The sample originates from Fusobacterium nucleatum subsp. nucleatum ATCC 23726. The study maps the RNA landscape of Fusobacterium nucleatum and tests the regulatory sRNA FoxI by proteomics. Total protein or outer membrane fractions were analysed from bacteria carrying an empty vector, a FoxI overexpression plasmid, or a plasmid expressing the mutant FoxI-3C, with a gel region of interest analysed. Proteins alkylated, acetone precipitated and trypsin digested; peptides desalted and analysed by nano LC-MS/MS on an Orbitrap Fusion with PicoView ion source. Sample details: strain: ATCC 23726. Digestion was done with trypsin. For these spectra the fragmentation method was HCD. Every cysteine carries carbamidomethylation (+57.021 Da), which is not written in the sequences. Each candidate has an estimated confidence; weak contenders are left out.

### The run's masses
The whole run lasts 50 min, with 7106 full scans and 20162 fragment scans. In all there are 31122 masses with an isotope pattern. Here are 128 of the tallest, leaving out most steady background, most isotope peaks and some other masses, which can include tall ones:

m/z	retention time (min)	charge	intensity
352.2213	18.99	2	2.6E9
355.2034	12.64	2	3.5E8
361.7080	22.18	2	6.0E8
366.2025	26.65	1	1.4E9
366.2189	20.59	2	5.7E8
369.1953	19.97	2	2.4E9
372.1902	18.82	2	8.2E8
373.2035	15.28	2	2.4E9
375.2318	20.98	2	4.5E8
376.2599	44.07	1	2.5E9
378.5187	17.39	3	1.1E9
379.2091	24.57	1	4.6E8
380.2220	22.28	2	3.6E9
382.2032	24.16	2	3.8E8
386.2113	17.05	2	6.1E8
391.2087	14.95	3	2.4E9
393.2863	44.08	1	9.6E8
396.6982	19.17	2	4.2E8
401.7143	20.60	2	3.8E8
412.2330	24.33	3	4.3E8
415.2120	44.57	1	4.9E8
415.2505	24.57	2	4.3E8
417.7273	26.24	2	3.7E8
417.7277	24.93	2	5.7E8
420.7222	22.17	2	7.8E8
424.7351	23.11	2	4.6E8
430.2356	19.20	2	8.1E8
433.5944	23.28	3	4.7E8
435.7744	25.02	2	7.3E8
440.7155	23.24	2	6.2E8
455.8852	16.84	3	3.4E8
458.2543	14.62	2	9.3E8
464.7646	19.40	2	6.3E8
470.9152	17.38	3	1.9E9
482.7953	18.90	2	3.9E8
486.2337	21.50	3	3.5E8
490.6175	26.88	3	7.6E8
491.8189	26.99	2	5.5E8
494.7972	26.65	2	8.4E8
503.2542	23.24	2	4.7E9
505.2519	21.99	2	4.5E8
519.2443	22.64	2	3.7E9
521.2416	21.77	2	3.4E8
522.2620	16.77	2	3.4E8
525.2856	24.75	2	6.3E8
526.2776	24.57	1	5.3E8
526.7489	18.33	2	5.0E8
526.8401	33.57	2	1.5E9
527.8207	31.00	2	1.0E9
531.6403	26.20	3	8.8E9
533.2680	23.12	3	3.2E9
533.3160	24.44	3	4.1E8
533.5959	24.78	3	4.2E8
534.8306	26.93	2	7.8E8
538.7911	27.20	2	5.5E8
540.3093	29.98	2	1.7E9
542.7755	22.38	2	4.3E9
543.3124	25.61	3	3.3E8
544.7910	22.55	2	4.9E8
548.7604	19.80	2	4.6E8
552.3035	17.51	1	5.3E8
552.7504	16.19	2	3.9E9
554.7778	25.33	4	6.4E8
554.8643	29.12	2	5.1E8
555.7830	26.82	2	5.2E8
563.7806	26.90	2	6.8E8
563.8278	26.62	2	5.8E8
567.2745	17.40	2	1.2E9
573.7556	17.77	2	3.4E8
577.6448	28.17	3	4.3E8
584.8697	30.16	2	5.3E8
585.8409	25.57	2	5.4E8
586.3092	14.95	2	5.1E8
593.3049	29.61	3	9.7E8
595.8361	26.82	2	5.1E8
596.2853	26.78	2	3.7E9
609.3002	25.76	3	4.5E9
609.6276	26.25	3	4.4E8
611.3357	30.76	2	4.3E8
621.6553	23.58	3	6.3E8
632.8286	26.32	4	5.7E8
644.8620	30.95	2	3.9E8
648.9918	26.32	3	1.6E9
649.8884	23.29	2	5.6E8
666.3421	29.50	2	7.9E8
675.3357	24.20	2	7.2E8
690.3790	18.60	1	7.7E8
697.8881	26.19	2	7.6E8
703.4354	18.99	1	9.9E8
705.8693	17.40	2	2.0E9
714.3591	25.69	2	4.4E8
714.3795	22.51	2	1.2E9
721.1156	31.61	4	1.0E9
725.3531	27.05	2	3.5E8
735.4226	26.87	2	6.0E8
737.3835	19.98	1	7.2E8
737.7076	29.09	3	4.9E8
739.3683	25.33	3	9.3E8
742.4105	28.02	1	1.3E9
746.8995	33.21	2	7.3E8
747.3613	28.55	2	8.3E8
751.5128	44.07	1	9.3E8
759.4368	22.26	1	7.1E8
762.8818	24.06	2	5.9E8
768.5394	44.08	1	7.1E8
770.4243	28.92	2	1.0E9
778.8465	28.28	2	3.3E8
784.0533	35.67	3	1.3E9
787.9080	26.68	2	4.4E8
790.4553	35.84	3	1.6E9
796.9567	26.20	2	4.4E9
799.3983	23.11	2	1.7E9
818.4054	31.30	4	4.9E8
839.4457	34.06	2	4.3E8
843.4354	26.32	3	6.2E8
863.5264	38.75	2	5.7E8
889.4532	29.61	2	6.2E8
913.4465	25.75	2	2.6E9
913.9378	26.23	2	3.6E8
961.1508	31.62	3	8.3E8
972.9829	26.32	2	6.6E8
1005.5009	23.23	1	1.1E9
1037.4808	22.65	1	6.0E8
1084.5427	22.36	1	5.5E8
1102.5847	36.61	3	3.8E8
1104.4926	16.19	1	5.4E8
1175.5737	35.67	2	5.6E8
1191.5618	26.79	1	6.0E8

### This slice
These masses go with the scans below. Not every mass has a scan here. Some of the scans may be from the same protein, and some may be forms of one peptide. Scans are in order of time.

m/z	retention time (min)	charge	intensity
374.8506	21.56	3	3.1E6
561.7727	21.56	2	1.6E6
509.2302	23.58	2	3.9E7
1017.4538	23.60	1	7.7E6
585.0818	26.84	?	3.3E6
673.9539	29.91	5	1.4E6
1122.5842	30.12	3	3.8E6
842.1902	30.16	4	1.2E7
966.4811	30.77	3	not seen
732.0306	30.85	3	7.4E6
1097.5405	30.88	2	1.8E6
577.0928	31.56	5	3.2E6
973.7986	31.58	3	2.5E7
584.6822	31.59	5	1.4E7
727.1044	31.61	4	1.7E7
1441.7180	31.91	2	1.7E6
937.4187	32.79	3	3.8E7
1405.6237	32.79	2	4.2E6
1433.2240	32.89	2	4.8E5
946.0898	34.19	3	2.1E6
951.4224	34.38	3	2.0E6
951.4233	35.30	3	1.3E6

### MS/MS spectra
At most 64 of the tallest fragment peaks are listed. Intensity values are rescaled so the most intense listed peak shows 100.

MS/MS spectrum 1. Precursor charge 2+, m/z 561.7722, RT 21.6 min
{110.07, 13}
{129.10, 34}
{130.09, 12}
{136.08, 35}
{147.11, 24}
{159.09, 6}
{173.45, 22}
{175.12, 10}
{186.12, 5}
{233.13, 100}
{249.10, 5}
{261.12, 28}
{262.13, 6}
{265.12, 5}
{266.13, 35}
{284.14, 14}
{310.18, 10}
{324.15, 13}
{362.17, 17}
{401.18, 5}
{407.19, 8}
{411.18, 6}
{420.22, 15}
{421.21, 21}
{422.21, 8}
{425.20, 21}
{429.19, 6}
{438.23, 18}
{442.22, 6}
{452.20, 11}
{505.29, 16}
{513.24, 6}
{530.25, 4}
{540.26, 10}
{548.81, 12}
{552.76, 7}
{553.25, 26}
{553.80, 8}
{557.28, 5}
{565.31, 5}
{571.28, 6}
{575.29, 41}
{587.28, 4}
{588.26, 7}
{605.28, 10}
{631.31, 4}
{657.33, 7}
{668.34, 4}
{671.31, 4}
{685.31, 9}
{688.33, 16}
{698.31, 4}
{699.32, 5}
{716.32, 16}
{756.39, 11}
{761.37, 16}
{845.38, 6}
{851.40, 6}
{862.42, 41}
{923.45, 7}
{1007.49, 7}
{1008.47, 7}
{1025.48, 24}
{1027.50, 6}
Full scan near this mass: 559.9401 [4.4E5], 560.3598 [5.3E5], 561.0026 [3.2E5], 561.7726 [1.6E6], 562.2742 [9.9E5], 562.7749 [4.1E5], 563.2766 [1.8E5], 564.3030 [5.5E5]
Top hit: PYTWHQYK
Reliability: almost certain, 99%
Source protein: Major outer membrane protein (HMPREF0397_1003, D5RCR8)
What each peak is: 110.07 Imm-H, 129.10 y1-H2O, 130.09 y1-NH3, 136.08 Imm-Y, 147.11 y1, 159.09 Imm-W, 233.13 a2, 261.12 b2, 265.12 int(YT), 266.13 int(HQ), 310.18 y2, 324.15 int(WH), 362.17 b3, 407.19 b6²⁺, 420.22 y3-H2O, 425.20 int(TWH), 429.19 int(HQY), 438.23 y3, 452.20 int(WHQ), 552.76 precursor-H2O²⁺, 553.25 precursor-NH3²⁺, 557.28 y4-H2O, 575.29 y4, 588.26 int(YTWH), 685.31 b5, 761.37 y5, 862.42 y6, 1025.48 y7

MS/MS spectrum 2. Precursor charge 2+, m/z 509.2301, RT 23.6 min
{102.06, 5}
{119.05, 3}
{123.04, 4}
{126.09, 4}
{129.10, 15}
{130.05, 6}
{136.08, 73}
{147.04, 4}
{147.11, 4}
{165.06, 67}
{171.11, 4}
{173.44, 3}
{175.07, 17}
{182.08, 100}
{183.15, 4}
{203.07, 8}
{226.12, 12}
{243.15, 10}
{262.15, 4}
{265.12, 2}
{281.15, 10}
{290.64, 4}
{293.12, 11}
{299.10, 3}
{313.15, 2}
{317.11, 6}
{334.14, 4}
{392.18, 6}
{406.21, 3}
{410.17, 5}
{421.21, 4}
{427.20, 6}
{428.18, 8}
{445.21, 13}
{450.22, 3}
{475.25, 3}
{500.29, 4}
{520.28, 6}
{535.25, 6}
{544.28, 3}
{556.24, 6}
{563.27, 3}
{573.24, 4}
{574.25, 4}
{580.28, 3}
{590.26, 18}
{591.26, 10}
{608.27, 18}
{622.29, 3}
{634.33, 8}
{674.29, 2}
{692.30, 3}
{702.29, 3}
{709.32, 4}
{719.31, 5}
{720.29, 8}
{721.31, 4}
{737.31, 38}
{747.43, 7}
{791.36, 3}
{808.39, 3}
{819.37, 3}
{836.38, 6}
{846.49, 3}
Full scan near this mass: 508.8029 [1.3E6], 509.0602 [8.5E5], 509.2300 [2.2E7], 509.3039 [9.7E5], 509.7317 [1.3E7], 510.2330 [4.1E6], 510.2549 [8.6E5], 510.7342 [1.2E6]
Top hit: DSNKYEVY
Reliability: almost certain, 99%
Source protein: Major outer membrane protein (HMPREF0397_1003, D5RCR8)
What each peak is: 102.06 Imm-E, 136.08 Imm-Y, 175.07 a2, 182.08 y1, 203.07 b2, 243.15 int(NK), 265.12 int(YE-CO), 281.15 y2, 293.12 int(YE), 299.10 b3-H2O, 317.11 b3, 392.18 y3-H2O, 406.21 int(NKY), 421.21 int(KYE), 427.20 b4-H2O, 428.18 b4-NH3, 445.21 b4, 520.28 int(KYEV), 535.25 int(NKYE), 580.28 a5, 590.26 b5-H2O, 608.27 b5, 709.32 a6, 719.31 b6-H2O, 720.29 b6-NH3, 737.31 b6, 808.39 a7, 836.38 b7

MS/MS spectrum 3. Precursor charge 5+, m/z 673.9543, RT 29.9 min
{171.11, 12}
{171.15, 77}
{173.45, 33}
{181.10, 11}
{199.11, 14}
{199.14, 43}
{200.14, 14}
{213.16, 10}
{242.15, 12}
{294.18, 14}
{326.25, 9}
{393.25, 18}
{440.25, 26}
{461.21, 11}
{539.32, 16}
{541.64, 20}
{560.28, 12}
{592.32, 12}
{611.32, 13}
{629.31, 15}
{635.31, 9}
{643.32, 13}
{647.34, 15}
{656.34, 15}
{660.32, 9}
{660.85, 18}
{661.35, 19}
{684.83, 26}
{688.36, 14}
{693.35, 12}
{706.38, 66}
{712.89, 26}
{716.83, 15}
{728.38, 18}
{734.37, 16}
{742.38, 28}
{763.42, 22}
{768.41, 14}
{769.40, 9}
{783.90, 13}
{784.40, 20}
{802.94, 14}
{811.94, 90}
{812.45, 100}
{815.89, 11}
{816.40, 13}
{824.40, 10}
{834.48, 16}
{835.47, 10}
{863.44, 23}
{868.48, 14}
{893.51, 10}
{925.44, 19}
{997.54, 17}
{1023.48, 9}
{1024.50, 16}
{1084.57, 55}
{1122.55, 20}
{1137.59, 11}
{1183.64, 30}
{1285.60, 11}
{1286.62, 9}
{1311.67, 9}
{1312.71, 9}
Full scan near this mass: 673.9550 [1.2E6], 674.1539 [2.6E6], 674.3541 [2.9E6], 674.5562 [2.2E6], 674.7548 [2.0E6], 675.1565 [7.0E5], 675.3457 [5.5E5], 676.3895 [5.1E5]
Top hit: VVSAKDSNKYEVYM(ox)LPTLQVSYKPTDFVK
Reliability: almost certain, 99%
Source protein: Major outer membrane protein (HMPREF0397_1003, D5RCR8)
What each peak is: 171.11 int(PT-CO), 171.15 a2, 181.10 int(PT-H2O), 199.11 int(PT), 199.14 b2, 200.14 int(AK), 242.15 int(LQ), 393.25 y3, 440.25 int(PTLQ), 539.32 int(PTLQV), 541.64 y14³⁺, 592.32 y10²⁺, 611.32 b11²⁺, 647.34 y11-H2O²⁺, 656.34 y11²⁺, 660.85 b12²⁺, 661.35 b12²⁺ 13C, 688.36 y6-H2O, 706.38 y6, 712.89 y12²⁺, 728.38 b19³⁺, 742.38 b13²⁺, 763.42 y13²⁺, 802.94 y14-H2O²⁺, 811.94 y14²⁺, 812.45 y14²⁺ 13C, 815.89 b14²⁺, 834.48 y7, 863.44 b15-H2O²⁺, 868.48 y15²⁺, 997.54 y8, 1084.57 y9, 1137.59 y19²⁺, 1183.64 y10, 1311.67 y11

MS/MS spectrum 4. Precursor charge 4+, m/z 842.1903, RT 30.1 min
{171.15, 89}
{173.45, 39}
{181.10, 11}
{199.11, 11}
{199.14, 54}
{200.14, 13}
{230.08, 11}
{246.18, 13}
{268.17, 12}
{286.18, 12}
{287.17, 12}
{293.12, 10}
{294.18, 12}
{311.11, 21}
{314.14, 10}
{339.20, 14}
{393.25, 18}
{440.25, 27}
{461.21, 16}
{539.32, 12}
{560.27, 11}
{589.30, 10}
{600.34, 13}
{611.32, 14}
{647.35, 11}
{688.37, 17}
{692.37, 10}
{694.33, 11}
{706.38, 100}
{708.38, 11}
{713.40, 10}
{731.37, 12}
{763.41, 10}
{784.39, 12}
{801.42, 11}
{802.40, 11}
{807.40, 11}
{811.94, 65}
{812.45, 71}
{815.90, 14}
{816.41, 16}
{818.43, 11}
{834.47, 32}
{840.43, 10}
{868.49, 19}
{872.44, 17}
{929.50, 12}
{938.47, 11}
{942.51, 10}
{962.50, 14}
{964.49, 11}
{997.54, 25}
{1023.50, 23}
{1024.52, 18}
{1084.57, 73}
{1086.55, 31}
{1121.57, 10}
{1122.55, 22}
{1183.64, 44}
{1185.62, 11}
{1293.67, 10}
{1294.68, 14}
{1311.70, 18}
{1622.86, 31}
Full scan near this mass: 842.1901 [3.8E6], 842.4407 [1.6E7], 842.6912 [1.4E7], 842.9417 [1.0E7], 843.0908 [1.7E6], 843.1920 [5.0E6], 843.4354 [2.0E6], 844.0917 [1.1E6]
Same neutral mass as scan 3, in a different charge state and at about the same time. Recurring here: that scan's y7, y8, y9, y10, y11, y13²⁺, y14²⁺ and y15²⁺.
Top hit: VVSAKDSNKYEVYM(ox)LPTLQVSYKPTDFVK
Reliability: almost certain, 99%
Source protein: Major outer membrane protein (HMPREF0397_1003, D5RCR8)
What each peak is: 171.15 a2, 181.10 int(PT-H2O), 199.11 int(PT), 199.14 b2, 246.18 y2, 268.17 b3-H2O, 286.18 b3, 287.17 int(SAK), 293.12 int(YE), 311.11 int(YM(ox)), 314.14 int(PTD), 339.20 b4-H2O, 393.25 y3, 440.25 int(PTLQ), 461.21 int(PTDF), 560.27 int(PTDFV), 600.34 b6, 611.32 b11²⁺, 647.35 y11-H2O²⁺, 688.37 y6-H2O, 706.38 y6, 763.41 y13²⁺, 784.39 b8-NH3, 801.42 b8, 811.94 y14²⁺, 812.45 y14²⁺ 13C, 815.90 b14²⁺, 834.47 y7, 868.49 y15²⁺, 872.44 b15²⁺, 929.50 b9, 962.50 b17-H2O²⁺, 997.54 y8, 1084.57 y9, 1183.64 y10, 1293.67 y11-H2O, 1294.68 y11-NH3, 1311.70 y11, 1622.86 y14

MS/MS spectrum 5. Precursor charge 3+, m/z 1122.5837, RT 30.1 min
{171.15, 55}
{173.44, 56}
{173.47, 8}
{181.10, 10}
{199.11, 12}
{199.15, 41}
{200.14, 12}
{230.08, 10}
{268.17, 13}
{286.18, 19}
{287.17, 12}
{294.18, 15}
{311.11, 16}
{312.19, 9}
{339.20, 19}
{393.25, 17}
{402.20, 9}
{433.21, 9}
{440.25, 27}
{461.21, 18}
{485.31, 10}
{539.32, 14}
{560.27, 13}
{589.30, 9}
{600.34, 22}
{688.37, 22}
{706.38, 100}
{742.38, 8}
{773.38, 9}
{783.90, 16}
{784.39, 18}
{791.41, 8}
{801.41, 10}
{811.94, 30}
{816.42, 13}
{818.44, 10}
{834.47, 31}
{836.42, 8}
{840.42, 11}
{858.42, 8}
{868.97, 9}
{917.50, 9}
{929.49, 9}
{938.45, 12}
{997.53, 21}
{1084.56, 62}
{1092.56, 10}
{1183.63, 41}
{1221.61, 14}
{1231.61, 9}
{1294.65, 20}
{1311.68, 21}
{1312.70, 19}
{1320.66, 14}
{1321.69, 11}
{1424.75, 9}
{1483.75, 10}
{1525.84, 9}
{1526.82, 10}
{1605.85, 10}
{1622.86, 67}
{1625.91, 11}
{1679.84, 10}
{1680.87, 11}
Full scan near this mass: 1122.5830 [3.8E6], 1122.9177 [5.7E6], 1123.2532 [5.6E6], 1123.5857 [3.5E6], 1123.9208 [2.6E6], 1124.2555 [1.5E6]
The same neutral mass as scan 4, at another charge and at about the same time. Recurring here: that scan's y6, y7, y8, y9, y10, y11, y14 and y14²⁺.
Top hit: VVSAKDSNKYEVYM(ox)LPTLQVSYKPTDFVK
Reliability: almost certain, 99%
Source protein: Major outer membrane protein (HMPREF0397_1003, D5RCR8)
What each peak is: 171.15 a2, 181.10 int(PT-H2O), 199.11 int(PT), 199.15 b2, 268.17 b3-H2O, 286.18 b3, 294.18 int(LPT-H2O), 312.19 int(LPT), 339.20 b4-H2O, 393.25 y3, 402.20 int(SAKD), 440.25 int(PTLQ), 485.31 b5, 539.32 int(PTLQV), 560.27 int(PTDFV), 600.34 b6, 688.37 y6-H2O, 706.38 y6, 742.38 b13²⁺, 784.39 b8-NH3, 801.41 b8, 811.94 y14²⁺, 834.47 y7, 929.49 b9, 997.53 y8, 1084.56 y9, 1092.56 b10, 1183.63 y10, 1221.61 b11, 1294.65 y11-NH3, 1311.68 y11, 1320.66 b12, 1321.69 b23-H2O²⁺, 1424.75 y12, 1483.75 b13, 1525.84 y13, 1605.85 y14-NH3, 1622.86 y14

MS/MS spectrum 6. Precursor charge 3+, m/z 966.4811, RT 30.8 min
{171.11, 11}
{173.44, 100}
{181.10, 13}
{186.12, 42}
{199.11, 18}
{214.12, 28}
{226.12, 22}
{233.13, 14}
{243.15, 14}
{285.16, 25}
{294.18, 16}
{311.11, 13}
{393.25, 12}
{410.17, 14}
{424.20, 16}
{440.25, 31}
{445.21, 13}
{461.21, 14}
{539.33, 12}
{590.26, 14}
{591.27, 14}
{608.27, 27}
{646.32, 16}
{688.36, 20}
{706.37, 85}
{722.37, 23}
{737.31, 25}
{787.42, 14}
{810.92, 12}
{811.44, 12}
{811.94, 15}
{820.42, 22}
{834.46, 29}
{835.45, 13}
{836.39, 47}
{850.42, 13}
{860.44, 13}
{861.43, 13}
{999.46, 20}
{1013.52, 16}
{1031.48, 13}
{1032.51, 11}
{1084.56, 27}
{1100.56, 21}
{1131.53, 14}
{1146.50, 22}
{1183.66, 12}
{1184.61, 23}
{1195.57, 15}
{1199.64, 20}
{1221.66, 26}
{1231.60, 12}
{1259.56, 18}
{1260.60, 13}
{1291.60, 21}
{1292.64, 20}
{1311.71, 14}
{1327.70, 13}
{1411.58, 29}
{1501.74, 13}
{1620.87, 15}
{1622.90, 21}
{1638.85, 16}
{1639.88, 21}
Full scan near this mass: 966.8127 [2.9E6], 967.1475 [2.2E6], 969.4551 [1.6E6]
Top hit: none found

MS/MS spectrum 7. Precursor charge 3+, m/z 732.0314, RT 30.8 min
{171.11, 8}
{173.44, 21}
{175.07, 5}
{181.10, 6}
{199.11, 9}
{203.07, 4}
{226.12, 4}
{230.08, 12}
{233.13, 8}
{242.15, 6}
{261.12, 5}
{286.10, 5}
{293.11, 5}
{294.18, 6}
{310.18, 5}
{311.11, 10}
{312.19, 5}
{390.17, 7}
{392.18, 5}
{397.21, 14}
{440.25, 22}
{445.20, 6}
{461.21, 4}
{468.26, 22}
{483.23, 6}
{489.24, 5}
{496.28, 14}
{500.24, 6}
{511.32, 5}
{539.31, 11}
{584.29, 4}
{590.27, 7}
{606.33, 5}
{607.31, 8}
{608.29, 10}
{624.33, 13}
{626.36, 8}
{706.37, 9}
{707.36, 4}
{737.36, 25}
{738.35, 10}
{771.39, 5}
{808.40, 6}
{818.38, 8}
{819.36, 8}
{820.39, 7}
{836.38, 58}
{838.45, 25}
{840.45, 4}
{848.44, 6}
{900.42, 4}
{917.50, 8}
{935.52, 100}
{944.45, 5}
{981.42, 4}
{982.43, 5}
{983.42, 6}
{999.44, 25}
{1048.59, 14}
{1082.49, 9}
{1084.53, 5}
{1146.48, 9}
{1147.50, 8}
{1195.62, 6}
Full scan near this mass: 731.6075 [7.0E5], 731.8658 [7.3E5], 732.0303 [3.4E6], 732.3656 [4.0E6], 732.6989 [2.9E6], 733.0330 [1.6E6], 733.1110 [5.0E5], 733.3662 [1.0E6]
Compared with scan 2, the neutral mass is about 1176.63 Da heavier. Recurring here: scan 2's b2, b4 and b7.
Top hit: DSNKYEVYM(ox)LPTLQVSYK
Reliability: almost certain, 99%
Source protein: Major outer membrane protein (HMPREF0397_1003, D5RCR8)
What each peak is: 175.07 a2, 199.11 y3²⁺, 203.07 b2, 233.13 int(M(ox)L-CO), 242.15 int(LQ), 261.12 int(M(ox)L), 293.11 int(YE), 294.18 int(LPT-H2O), 310.18 y2, 311.11 int(YM(ox)), 312.19 int(LPT), 392.18 int(YEV), 397.21 y3, 440.25 int(PTLQ), 445.20 b4, 468.26 y8²⁺, 496.28 y4, 590.27 b5-H2O, 606.33 y5-H2O, 607.31 y5-NH3, 624.33 y5, 818.38 b7-H2O, 819.36 b7-NH3, 836.38 b7, 838.45 y7, 917.50 y8-H2O, 935.52 y8, 981.42 b8-H2O, 982.43 b8-NH3, 999.44 b8, 1048.59 y9, 1146.48 b9, 1195.62 y10

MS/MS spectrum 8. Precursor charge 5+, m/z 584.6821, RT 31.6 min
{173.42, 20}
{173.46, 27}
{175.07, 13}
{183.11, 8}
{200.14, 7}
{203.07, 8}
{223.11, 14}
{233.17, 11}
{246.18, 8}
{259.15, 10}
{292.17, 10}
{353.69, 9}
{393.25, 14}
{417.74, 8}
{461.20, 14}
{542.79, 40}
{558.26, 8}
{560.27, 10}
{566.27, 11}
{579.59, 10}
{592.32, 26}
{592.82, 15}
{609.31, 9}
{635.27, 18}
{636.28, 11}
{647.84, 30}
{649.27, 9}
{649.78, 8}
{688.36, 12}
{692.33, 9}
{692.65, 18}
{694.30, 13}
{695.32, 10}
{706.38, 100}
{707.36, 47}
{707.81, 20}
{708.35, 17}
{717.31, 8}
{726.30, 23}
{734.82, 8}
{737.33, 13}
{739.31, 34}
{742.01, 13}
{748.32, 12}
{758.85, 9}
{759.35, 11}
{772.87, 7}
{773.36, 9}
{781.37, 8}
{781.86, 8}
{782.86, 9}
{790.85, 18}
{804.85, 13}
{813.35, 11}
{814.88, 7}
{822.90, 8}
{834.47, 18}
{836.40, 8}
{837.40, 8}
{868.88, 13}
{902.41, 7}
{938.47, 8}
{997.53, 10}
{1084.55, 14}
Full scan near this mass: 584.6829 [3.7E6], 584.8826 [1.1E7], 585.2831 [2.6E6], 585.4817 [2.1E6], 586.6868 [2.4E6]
Relative to scan 5, the neutral mass is about 446.36 Da lighter. The peaks in common include that scan's y3, y6, y7 and y8.
Top hit: DSNKYEVYM(ox)LPTLQVSYKPTDFVK with a calcium ion in place of two protons (+37.947 Da) (unlocalised)
Reliability: highly likely, 85%
Source protein: Major outer membrane protein (HMPREF0397_1003, D5RCR8)
What each peak is: 175.07 a2, 203.07 b2, 223.11 b4²⁺, 246.18 y2, 292.17 int(KY), 353.69 y6²⁺, 393.25 y3, 417.74 y7²⁺, 461.20 int(PTDF), 542.79 y9²⁺, 560.27 int(PTDFV), 592.32 y10²⁺, 609.31 y5, 647.84 y11-NH3²⁺, 688.36 y6-H2O, 706.38 y6, 739.31 b12-H2O²⁺, 748.32 b12²⁺, 804.85 b13²⁺, 834.47 y7, 868.88 b14²⁺, 997.53 y8

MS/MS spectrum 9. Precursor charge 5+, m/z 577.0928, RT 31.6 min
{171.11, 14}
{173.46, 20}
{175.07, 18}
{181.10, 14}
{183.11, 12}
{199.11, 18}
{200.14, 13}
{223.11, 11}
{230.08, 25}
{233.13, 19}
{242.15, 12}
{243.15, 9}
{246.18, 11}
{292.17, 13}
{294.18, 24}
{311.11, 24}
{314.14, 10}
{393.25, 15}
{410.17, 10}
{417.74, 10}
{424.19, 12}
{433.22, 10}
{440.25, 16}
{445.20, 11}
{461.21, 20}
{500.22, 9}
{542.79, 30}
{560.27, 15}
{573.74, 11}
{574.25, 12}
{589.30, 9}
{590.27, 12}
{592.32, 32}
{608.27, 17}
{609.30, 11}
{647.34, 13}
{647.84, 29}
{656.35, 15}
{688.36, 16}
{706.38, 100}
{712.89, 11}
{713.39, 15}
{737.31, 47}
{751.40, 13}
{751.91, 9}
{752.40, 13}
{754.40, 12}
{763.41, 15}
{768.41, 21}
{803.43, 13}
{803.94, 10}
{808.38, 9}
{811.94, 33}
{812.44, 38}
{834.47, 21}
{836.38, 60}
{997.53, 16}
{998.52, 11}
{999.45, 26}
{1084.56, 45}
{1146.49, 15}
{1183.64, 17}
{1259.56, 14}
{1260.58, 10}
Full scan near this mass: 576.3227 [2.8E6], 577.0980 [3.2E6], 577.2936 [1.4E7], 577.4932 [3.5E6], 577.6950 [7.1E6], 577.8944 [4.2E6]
Relative to scan 8, this peptide measures about 37.95 Da lighter. Recurring here: scan 8's y2, y3, y6, y7, y7²⁺, y8, y9²⁺ and y10²⁺.
Top hit: DSNKYEVYM(ox)LPTLQVSYKPTDFVK
Reliability: almost certain, 99%
Source protein: Major outer membrane protein (HMPREF0397_1003, D5RCR8)
What each peak is: 171.11 int(PT-CO), 175.07 a2, 181.10 int(PT-H2O), 199.11 int(PT), 223.11 b4²⁺, 242.15 int(LQ), 243.15 int(NK), 246.18 y2, 292.17 int(KY), 311.11 int(YM(ox)), 314.14 int(PTD), 393.25 y3, 410.17 b7-NH3²⁺, 417.74 y7²⁺, 424.19 int(YM(ox)L), 440.25 int(PTLQ), 445.20 b4, 500.22 b8²⁺, 542.79 y9²⁺, 560.27 int(PTDFV), 573.74 b9²⁺, 590.27 b5-H2O, 592.32 y10²⁺, 608.27 b5, 647.34 y11-H2O²⁺, 647.84 y11-NH3²⁺, 656.35 y11²⁺, 688.36 y6-H2O, 706.38 y6, 712.89 y12²⁺, 713.39 y12²⁺ 13C, 737.31 b6, 754.40 y13-H2O²⁺, 763.41 y13²⁺, 803.43 y14-NH3²⁺, 808.38 a7, 811.94 y14²⁺, 812.44 y14²⁺ 13C, 834.47 y7, 836.38 b7, 997.53 y8, 999.45 b8, 1084.56 y9, 1146.49 b9, 1183.64 y10, 1259.56 b10

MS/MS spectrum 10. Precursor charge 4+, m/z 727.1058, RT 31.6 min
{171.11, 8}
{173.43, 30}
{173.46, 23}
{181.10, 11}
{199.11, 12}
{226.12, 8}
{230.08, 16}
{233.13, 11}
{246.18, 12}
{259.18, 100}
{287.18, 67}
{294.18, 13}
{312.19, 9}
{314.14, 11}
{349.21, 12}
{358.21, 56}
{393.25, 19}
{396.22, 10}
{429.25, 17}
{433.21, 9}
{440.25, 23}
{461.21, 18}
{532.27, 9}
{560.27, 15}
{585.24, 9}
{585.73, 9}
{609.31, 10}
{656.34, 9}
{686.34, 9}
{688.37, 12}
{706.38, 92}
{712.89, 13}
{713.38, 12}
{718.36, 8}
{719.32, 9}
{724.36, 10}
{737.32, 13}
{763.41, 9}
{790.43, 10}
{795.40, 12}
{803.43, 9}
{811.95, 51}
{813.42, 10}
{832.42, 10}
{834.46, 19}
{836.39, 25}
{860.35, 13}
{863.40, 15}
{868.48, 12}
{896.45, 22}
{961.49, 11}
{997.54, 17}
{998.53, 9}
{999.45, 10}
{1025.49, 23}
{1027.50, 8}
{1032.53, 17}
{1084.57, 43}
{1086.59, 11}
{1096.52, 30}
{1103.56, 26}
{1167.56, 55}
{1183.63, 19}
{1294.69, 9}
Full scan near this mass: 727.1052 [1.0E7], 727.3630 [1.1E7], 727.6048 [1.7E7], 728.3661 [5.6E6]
Compared with scan 9, the neutral mass is about 23.97 Da heavier. The peaks in common include scan 9's y6, y7, y8, y9, y10, y12²⁺, y13²⁺ and y14²⁺. Shifted by that mass, divided by the ion's charge: scan 9's b7 to 860.35, b9²⁺ to 585.73.
Top hit: DSNKYEVYM(ox)LPTLQVSYKPTDFVK plus an aluminium ion in place of three protons (+23.958 Da), site not determined
Reliability: highly likely, 90%
Source protein: Major outer membrane protein (HMPREF0397_1003, D5RCR8)
What each peak is: 246.18 y2, 294.18 int(LPT-H2O), 312.19 int(LPT), 314.14 int(PTD), 393.25 y3, 440.25 int(PTLQ), 461.21 int(PTDF), 585.73 b9²⁺, 609.31 y5, 688.37 y6-H2O, 706.38 y6, 712.89 y12²⁺, 763.41 y13²⁺, 803.43 y14-NH3²⁺, 811.95 y14²⁺, 834.46 y7, 860.35 b7, 868.48 y15²⁺, 997.54 y8, 1084.57 y9, 1183.63 y10, 1294.69 y11-NH3

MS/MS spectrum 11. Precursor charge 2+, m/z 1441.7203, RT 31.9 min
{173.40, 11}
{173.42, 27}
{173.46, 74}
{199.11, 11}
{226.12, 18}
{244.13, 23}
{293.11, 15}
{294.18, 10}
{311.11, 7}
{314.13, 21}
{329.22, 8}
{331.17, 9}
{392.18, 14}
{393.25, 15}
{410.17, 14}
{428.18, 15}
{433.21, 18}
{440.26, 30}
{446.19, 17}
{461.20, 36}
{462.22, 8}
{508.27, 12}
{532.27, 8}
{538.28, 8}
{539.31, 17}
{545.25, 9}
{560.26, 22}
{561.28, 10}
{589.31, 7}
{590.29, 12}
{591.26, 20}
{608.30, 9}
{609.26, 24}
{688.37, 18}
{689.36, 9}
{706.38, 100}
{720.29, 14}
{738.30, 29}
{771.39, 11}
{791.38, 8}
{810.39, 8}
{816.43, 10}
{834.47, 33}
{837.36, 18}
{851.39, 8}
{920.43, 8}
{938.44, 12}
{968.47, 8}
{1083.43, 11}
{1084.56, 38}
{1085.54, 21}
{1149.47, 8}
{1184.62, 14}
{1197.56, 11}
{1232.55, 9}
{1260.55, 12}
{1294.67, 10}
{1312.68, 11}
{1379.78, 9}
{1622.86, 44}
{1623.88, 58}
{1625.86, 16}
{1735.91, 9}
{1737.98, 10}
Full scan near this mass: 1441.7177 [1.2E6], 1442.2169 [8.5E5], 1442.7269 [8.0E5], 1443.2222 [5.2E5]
Compared with scan 9, the neutral mass is about 1.00 Da heavier. The peaks in common include that scan's y3, y6, y7 and y9. Shifted by that mass: scan 9's b5 to 609.26, b6 to 738.30, b10 to 1260.55.
Top hit: DSN(deam)KYEVYM(ox)LPTLQVSYKPTDFVK
Reliability: highly likely, 85%
Source protein: Major outer membrane protein (HMPREF0397_1003, D5RCR8)
What each peak is: 314.13 int(PTD), 393.25 y3, 410.17 int(VYM(ox)), 428.18 b4-H2O, 446.19 b4, 461.20 int(PTDF), 508.27 y4, 609.26 b5, 688.37 y6-H2O, 689.36 y6-NH3, 706.38 y6, 720.29 b6-H2O, 738.30 b6, 834.47 y7, 837.36 b7, 1084.56 y9, 1232.55 a10, 1260.55 b10, 1294.67 y11-NH3, 1622.86 y14, 1623.88 y14 13C

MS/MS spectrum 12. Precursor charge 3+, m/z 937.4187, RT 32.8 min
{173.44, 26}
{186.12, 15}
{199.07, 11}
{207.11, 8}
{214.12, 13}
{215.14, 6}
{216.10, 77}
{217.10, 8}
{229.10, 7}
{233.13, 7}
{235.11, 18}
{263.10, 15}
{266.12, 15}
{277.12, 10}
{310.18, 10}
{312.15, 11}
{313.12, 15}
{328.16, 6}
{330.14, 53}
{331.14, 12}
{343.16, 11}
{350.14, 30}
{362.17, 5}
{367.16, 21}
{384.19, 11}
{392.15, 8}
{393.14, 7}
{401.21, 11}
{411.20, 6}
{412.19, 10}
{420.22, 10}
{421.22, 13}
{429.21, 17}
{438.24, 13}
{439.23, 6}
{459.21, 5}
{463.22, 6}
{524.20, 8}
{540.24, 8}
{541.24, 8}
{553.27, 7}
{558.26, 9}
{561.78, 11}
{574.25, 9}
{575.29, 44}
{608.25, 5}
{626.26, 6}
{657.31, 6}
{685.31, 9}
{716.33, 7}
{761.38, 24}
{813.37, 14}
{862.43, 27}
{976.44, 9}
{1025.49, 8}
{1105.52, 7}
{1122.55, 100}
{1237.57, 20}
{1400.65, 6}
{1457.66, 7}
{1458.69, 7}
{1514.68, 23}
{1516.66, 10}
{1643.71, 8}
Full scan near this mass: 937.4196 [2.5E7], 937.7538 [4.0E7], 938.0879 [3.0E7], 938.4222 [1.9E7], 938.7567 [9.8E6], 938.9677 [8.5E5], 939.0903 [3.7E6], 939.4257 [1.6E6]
Relative to scan 1, the neutral mass is about 1687.70 Da heavier. The peaks in common include that scan's y2, y3, y4, y5, y6 and y7.
Top hit: TNNVELSFDFEGGYDPYTWHQYK
Reliability: almost certain, 99%
Source protein: Major outer membrane protein (HMPREF0397_1003, D5RCR8)
What each peak is: 186.12 int(NV-CO), 199.07 b2-NH3, 207.11 int(SF-CO), 214.12 int(NV), 216.10 b2, 217.10 int(SF-H2O), 229.10 int(NN), 235.11 int(SF), 263.10 int(FD), 266.12 int(HQ), 277.12 int(FE), 310.18 y2, 313.12 b3-NH3, 328.16 int(NNV), 330.14 b3, 343.16 int(NVE), 350.14 int(SFD), 393.14 int(GGYD), 401.21 a4, 411.20 b4-H2O, 412.19 b4-NH3, 420.22 y3-H2O, 421.22 y3-NH3, 429.21 b4, 438.24 y3, 540.24 b5-H2O, 541.24 b5-NH3, 553.27 y8-NH3²⁺, 558.26 b5, 561.78 y8²⁺, 575.29 y4, 685.31 int(PYTWH), 761.38 y5, 813.37 y13-H2O²⁺, 862.43 y6, 1025.49 y7, 1105.52 y8-NH3, 1122.55 y8, 1237.57 y9, 1400.65 y10, 1457.66 y11, 1514.68 y12, 1643.71 y13

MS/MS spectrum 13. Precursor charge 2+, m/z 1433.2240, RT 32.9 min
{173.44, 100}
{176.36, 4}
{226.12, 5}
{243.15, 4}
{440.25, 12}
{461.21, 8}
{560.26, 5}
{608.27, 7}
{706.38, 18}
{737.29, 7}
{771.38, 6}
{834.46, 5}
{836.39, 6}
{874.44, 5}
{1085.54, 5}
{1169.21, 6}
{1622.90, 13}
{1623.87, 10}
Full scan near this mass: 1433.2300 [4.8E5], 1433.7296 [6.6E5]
Compared with scan 9, the neutral mass is about 15.99 Da lighter. The peaks in common include scan 9's b5, b7, y6 and y7.
Top hit: DSNKYEVYMLPTLQVSYKPTDFVK
Reliability: about even, 60%
Source protein: Major outer membrane protein (HMPREF0397_1003, D5RCR8), if the peptide is right
What each peak is: 440.25 int(PTLQ), 608.27 b5, 706.38 y6, 834.46 y7, 836.39 b7, 1622.90 y14

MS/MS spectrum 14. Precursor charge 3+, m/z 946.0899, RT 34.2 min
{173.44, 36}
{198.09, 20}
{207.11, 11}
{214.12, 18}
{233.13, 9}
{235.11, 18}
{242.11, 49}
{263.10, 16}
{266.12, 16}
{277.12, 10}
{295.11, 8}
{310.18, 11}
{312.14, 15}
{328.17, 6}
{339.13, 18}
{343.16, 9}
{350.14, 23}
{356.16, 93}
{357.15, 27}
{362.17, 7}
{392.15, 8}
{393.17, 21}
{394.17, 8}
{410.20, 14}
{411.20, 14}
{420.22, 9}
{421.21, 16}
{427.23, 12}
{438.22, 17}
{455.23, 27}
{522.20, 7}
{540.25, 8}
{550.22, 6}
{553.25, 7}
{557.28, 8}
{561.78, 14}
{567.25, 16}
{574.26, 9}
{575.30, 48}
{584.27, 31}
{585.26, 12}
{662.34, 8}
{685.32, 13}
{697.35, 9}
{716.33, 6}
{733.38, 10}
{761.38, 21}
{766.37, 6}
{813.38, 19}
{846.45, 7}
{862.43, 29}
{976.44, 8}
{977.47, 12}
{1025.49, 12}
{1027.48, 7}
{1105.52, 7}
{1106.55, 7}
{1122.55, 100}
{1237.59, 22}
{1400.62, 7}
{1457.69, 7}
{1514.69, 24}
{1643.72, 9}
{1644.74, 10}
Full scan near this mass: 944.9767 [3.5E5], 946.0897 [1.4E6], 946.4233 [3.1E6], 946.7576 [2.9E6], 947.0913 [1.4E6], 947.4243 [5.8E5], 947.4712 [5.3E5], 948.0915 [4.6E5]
Against scan 12, this peptide measures about 26.01 Da heavier. Recurring here: that scan's y5, y6, y7, y8, y8²⁺, y10, y12 and y13. Shifted by that mass: scan 12's b2 to 242.11, b3 to 356.16, b4 to 455.23, b5 to 584.27.
Top hit: (+26)-TNNVELSFDFEGGYDPYTWHQYK
Reliability: highly likely, 85%
Source protein: Major outer membrane protein (HMPREF0397_1003, D5RCR8)
What each peak is: 207.11 int(SF-CO), 214.12 a2, 235.11 int(SF), 242.11 b2, 263.10 int(FD), 266.12 int(HQ), 277.12 int(FE), 310.18 y2, 328.17 a3, 339.13 b3-NH3, 343.16 int(NVE), 350.14 int(SFD), 356.16 b3, 421.21 y3-NH3, 427.23 a4, 455.23 b4, 553.25 y8-NH3²⁺, 557.28 y4-H2O, 561.78 y8²⁺, 567.25 b5-NH3, 575.30 y4, 584.27 b5, 685.32 int(PYTWH), 697.35 b6, 761.38 y5, 766.37 b7-H2O, 862.43 y6, 1025.49 y7, 1105.52 y8-NH3, 1122.55 y8, 1400.62 y10, 1514.69 y12, 1643.72 y13

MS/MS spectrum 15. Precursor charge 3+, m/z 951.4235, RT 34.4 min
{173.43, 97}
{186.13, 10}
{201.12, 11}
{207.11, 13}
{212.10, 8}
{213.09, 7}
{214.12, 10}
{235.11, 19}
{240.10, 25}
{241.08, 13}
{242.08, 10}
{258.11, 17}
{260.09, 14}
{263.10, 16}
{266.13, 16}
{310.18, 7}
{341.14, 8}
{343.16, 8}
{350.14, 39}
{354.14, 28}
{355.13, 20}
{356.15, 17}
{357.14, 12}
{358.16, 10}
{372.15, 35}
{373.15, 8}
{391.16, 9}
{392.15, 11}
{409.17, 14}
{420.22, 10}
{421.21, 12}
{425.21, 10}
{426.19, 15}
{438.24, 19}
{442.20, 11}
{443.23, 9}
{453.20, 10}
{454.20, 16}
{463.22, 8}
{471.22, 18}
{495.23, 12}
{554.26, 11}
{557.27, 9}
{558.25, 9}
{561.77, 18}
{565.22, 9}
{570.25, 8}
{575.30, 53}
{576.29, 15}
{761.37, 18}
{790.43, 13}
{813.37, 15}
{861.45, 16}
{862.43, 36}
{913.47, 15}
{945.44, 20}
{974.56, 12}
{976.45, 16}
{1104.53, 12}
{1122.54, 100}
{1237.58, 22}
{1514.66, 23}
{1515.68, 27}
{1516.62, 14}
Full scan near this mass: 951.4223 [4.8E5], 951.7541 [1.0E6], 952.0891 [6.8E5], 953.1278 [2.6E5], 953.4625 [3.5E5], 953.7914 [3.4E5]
Against scan 12, the neutral mass is about 42.01 Da heavier. Shared peaks include that scan's y3, y4, y5, y6, y8, y8²⁺, y9 and y12. Shifted by that mass: that scan's b2 to 258.11, b3 to 372.15, b4 to 471.22.
Top hit: (ac)-TNNVELSFDFEGGYDPYTWHQYK
Reliability: more likely than not, 80%
Source protein: Major outer membrane protein (HMPREF0397_1003, D5RCR8), if the peptide is right
What each peak is: 186.13 int(NV-CO), 201.12 int(LS), 207.11 int(SF-CO), 213.09 int(DP), 214.12 int(NV), 235.11 int(SF), 240.10 b2-H2O, 241.08 b2-NH3, 258.11 b2, 266.13 int(HQ), 310.18 y2, 350.14 int(SFD), 354.14 b3-H2O, 372.15 b3, 391.16 int(FEGG), 420.22 y3-H2O, 421.21 y3-NH3, 438.24 y3, 443.23 a4, 454.20 b4-NH3, 471.22 b4, 561.77 y8²⁺, 575.30 y4, 761.37 y5, 813.37 int(PYTWHQ), 862.43 y6, 1104.53 y8-H2O, 1122.54 y8, 1237.58 y9, 1514.66 y12

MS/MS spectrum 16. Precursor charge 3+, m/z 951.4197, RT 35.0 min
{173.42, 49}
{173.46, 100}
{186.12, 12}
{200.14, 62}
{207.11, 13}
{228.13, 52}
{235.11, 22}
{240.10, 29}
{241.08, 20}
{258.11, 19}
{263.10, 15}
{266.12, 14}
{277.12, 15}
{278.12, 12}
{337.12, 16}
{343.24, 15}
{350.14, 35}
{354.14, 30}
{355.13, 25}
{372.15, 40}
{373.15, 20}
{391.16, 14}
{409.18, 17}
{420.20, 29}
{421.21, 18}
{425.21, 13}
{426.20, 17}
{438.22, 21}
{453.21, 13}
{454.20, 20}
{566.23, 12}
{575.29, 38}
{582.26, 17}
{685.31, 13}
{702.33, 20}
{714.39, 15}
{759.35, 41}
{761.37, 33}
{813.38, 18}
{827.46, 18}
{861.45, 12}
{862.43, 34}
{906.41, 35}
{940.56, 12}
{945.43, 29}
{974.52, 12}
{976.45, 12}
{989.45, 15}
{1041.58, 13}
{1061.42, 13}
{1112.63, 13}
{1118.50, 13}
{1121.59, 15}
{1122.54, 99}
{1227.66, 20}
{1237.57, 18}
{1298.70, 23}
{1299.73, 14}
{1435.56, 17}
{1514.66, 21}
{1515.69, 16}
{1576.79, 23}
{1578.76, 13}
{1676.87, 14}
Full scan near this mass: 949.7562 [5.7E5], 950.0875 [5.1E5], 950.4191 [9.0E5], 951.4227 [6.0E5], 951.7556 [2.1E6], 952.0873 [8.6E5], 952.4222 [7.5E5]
Top hit: unknown

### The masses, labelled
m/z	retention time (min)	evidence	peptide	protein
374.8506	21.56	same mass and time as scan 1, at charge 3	PYTWHQYK	Major outer membrane protein (D5RCR8)
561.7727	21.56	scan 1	PYTWHQYK	Major outer membrane protein (D5RCR8)
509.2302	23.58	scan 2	DSNKYEVY	Major outer membrane protein (D5RCR8)
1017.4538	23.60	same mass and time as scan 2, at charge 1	DSNKYEVY	Major outer membrane protein (D5RCR8)
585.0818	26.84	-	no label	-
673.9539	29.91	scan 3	VVSAKDSNKYEVYM(ox)LPTLQVSYKPTDFVK	Major outer membrane protein (D5RCR8)
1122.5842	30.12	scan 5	VVSAKDSNKYEVYM(ox)LPTLQVSYKPTDFVK	Major outer membrane protein (D5RCR8)
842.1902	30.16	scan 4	VVSAKDSNKYEVYM(ox)LPTLQVSYKPTDFVK	Major outer membrane protein (D5RCR8)
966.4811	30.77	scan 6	no label	-
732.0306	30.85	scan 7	DSNKYEVYM(ox)LPTLQVSYK	Major outer membrane protein (D5RCR8)
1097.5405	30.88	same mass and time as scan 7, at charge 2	DSNKYEVYM(ox)LPTLQVSYK	Major outer membrane protein (D5RCR8)
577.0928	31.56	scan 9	DSNKYEVYM(ox)LPTLQVSYKPTDFVK	Major outer membrane protein (D5RCR8)
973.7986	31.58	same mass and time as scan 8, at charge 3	DSNKYEVYM(ox)LPTLQVSYKPTDFVK with a calcium ion in place of two protons (+37.947 Da); the site is not settled	Major outer membrane protein (D5RCR8)
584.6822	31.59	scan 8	DSNKYEVYM(ox)LPTLQVSYKPTDFVK with a calcium ion in place of two protons (+37.947 Da) (unlocalised)	Major outer membrane protein (D5RCR8)
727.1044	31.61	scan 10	DSNKYEVYM(ox)LPTLQVSYKPTDFVK + an aluminium ion in place of three protons (+23.958 Da) (site open)	Major outer membrane protein (D5RCR8)
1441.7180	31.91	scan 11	DSN(deam)KYEVYM(ox)LPTLQVSYKPTDFVK	Major outer membrane protein (D5RCR8)
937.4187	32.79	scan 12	TNNVELSFDFEGGYDPYTWHQYK	Major outer membrane protein (D5RCR8)
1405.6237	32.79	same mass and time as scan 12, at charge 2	TNNVELSFDFEGGYDPYTWHQYK	Major outer membrane protein (D5RCR8)
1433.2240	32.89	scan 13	DSNKYEVYMLPTLQVSYKPTDFVK (uncertain)	Major outer membrane protein (D5RCR8), if the peptide is right
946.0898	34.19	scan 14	(+26)-TNNVELSFDFEGGYDPYTWHQYK	Major outer membrane protein (D5RCR8)
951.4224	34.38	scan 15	(ac)-TNNVELSFDFEGGYDPYTWHQYK (uncertain)	Major outer membrane protein (D5RCR8), if the peptide is right
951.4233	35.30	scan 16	no label	-

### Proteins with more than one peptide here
- Scans 1, 2, 3, 4, 5, 7, 8, 9, 10, 11, 12 and 14: 6 peptides of Major outer membrane protein (HMPREF0397_1003, D5RCR8). These scans cover residues 280-331 of its 368 residues. Scans 13 and 15 may belong here too.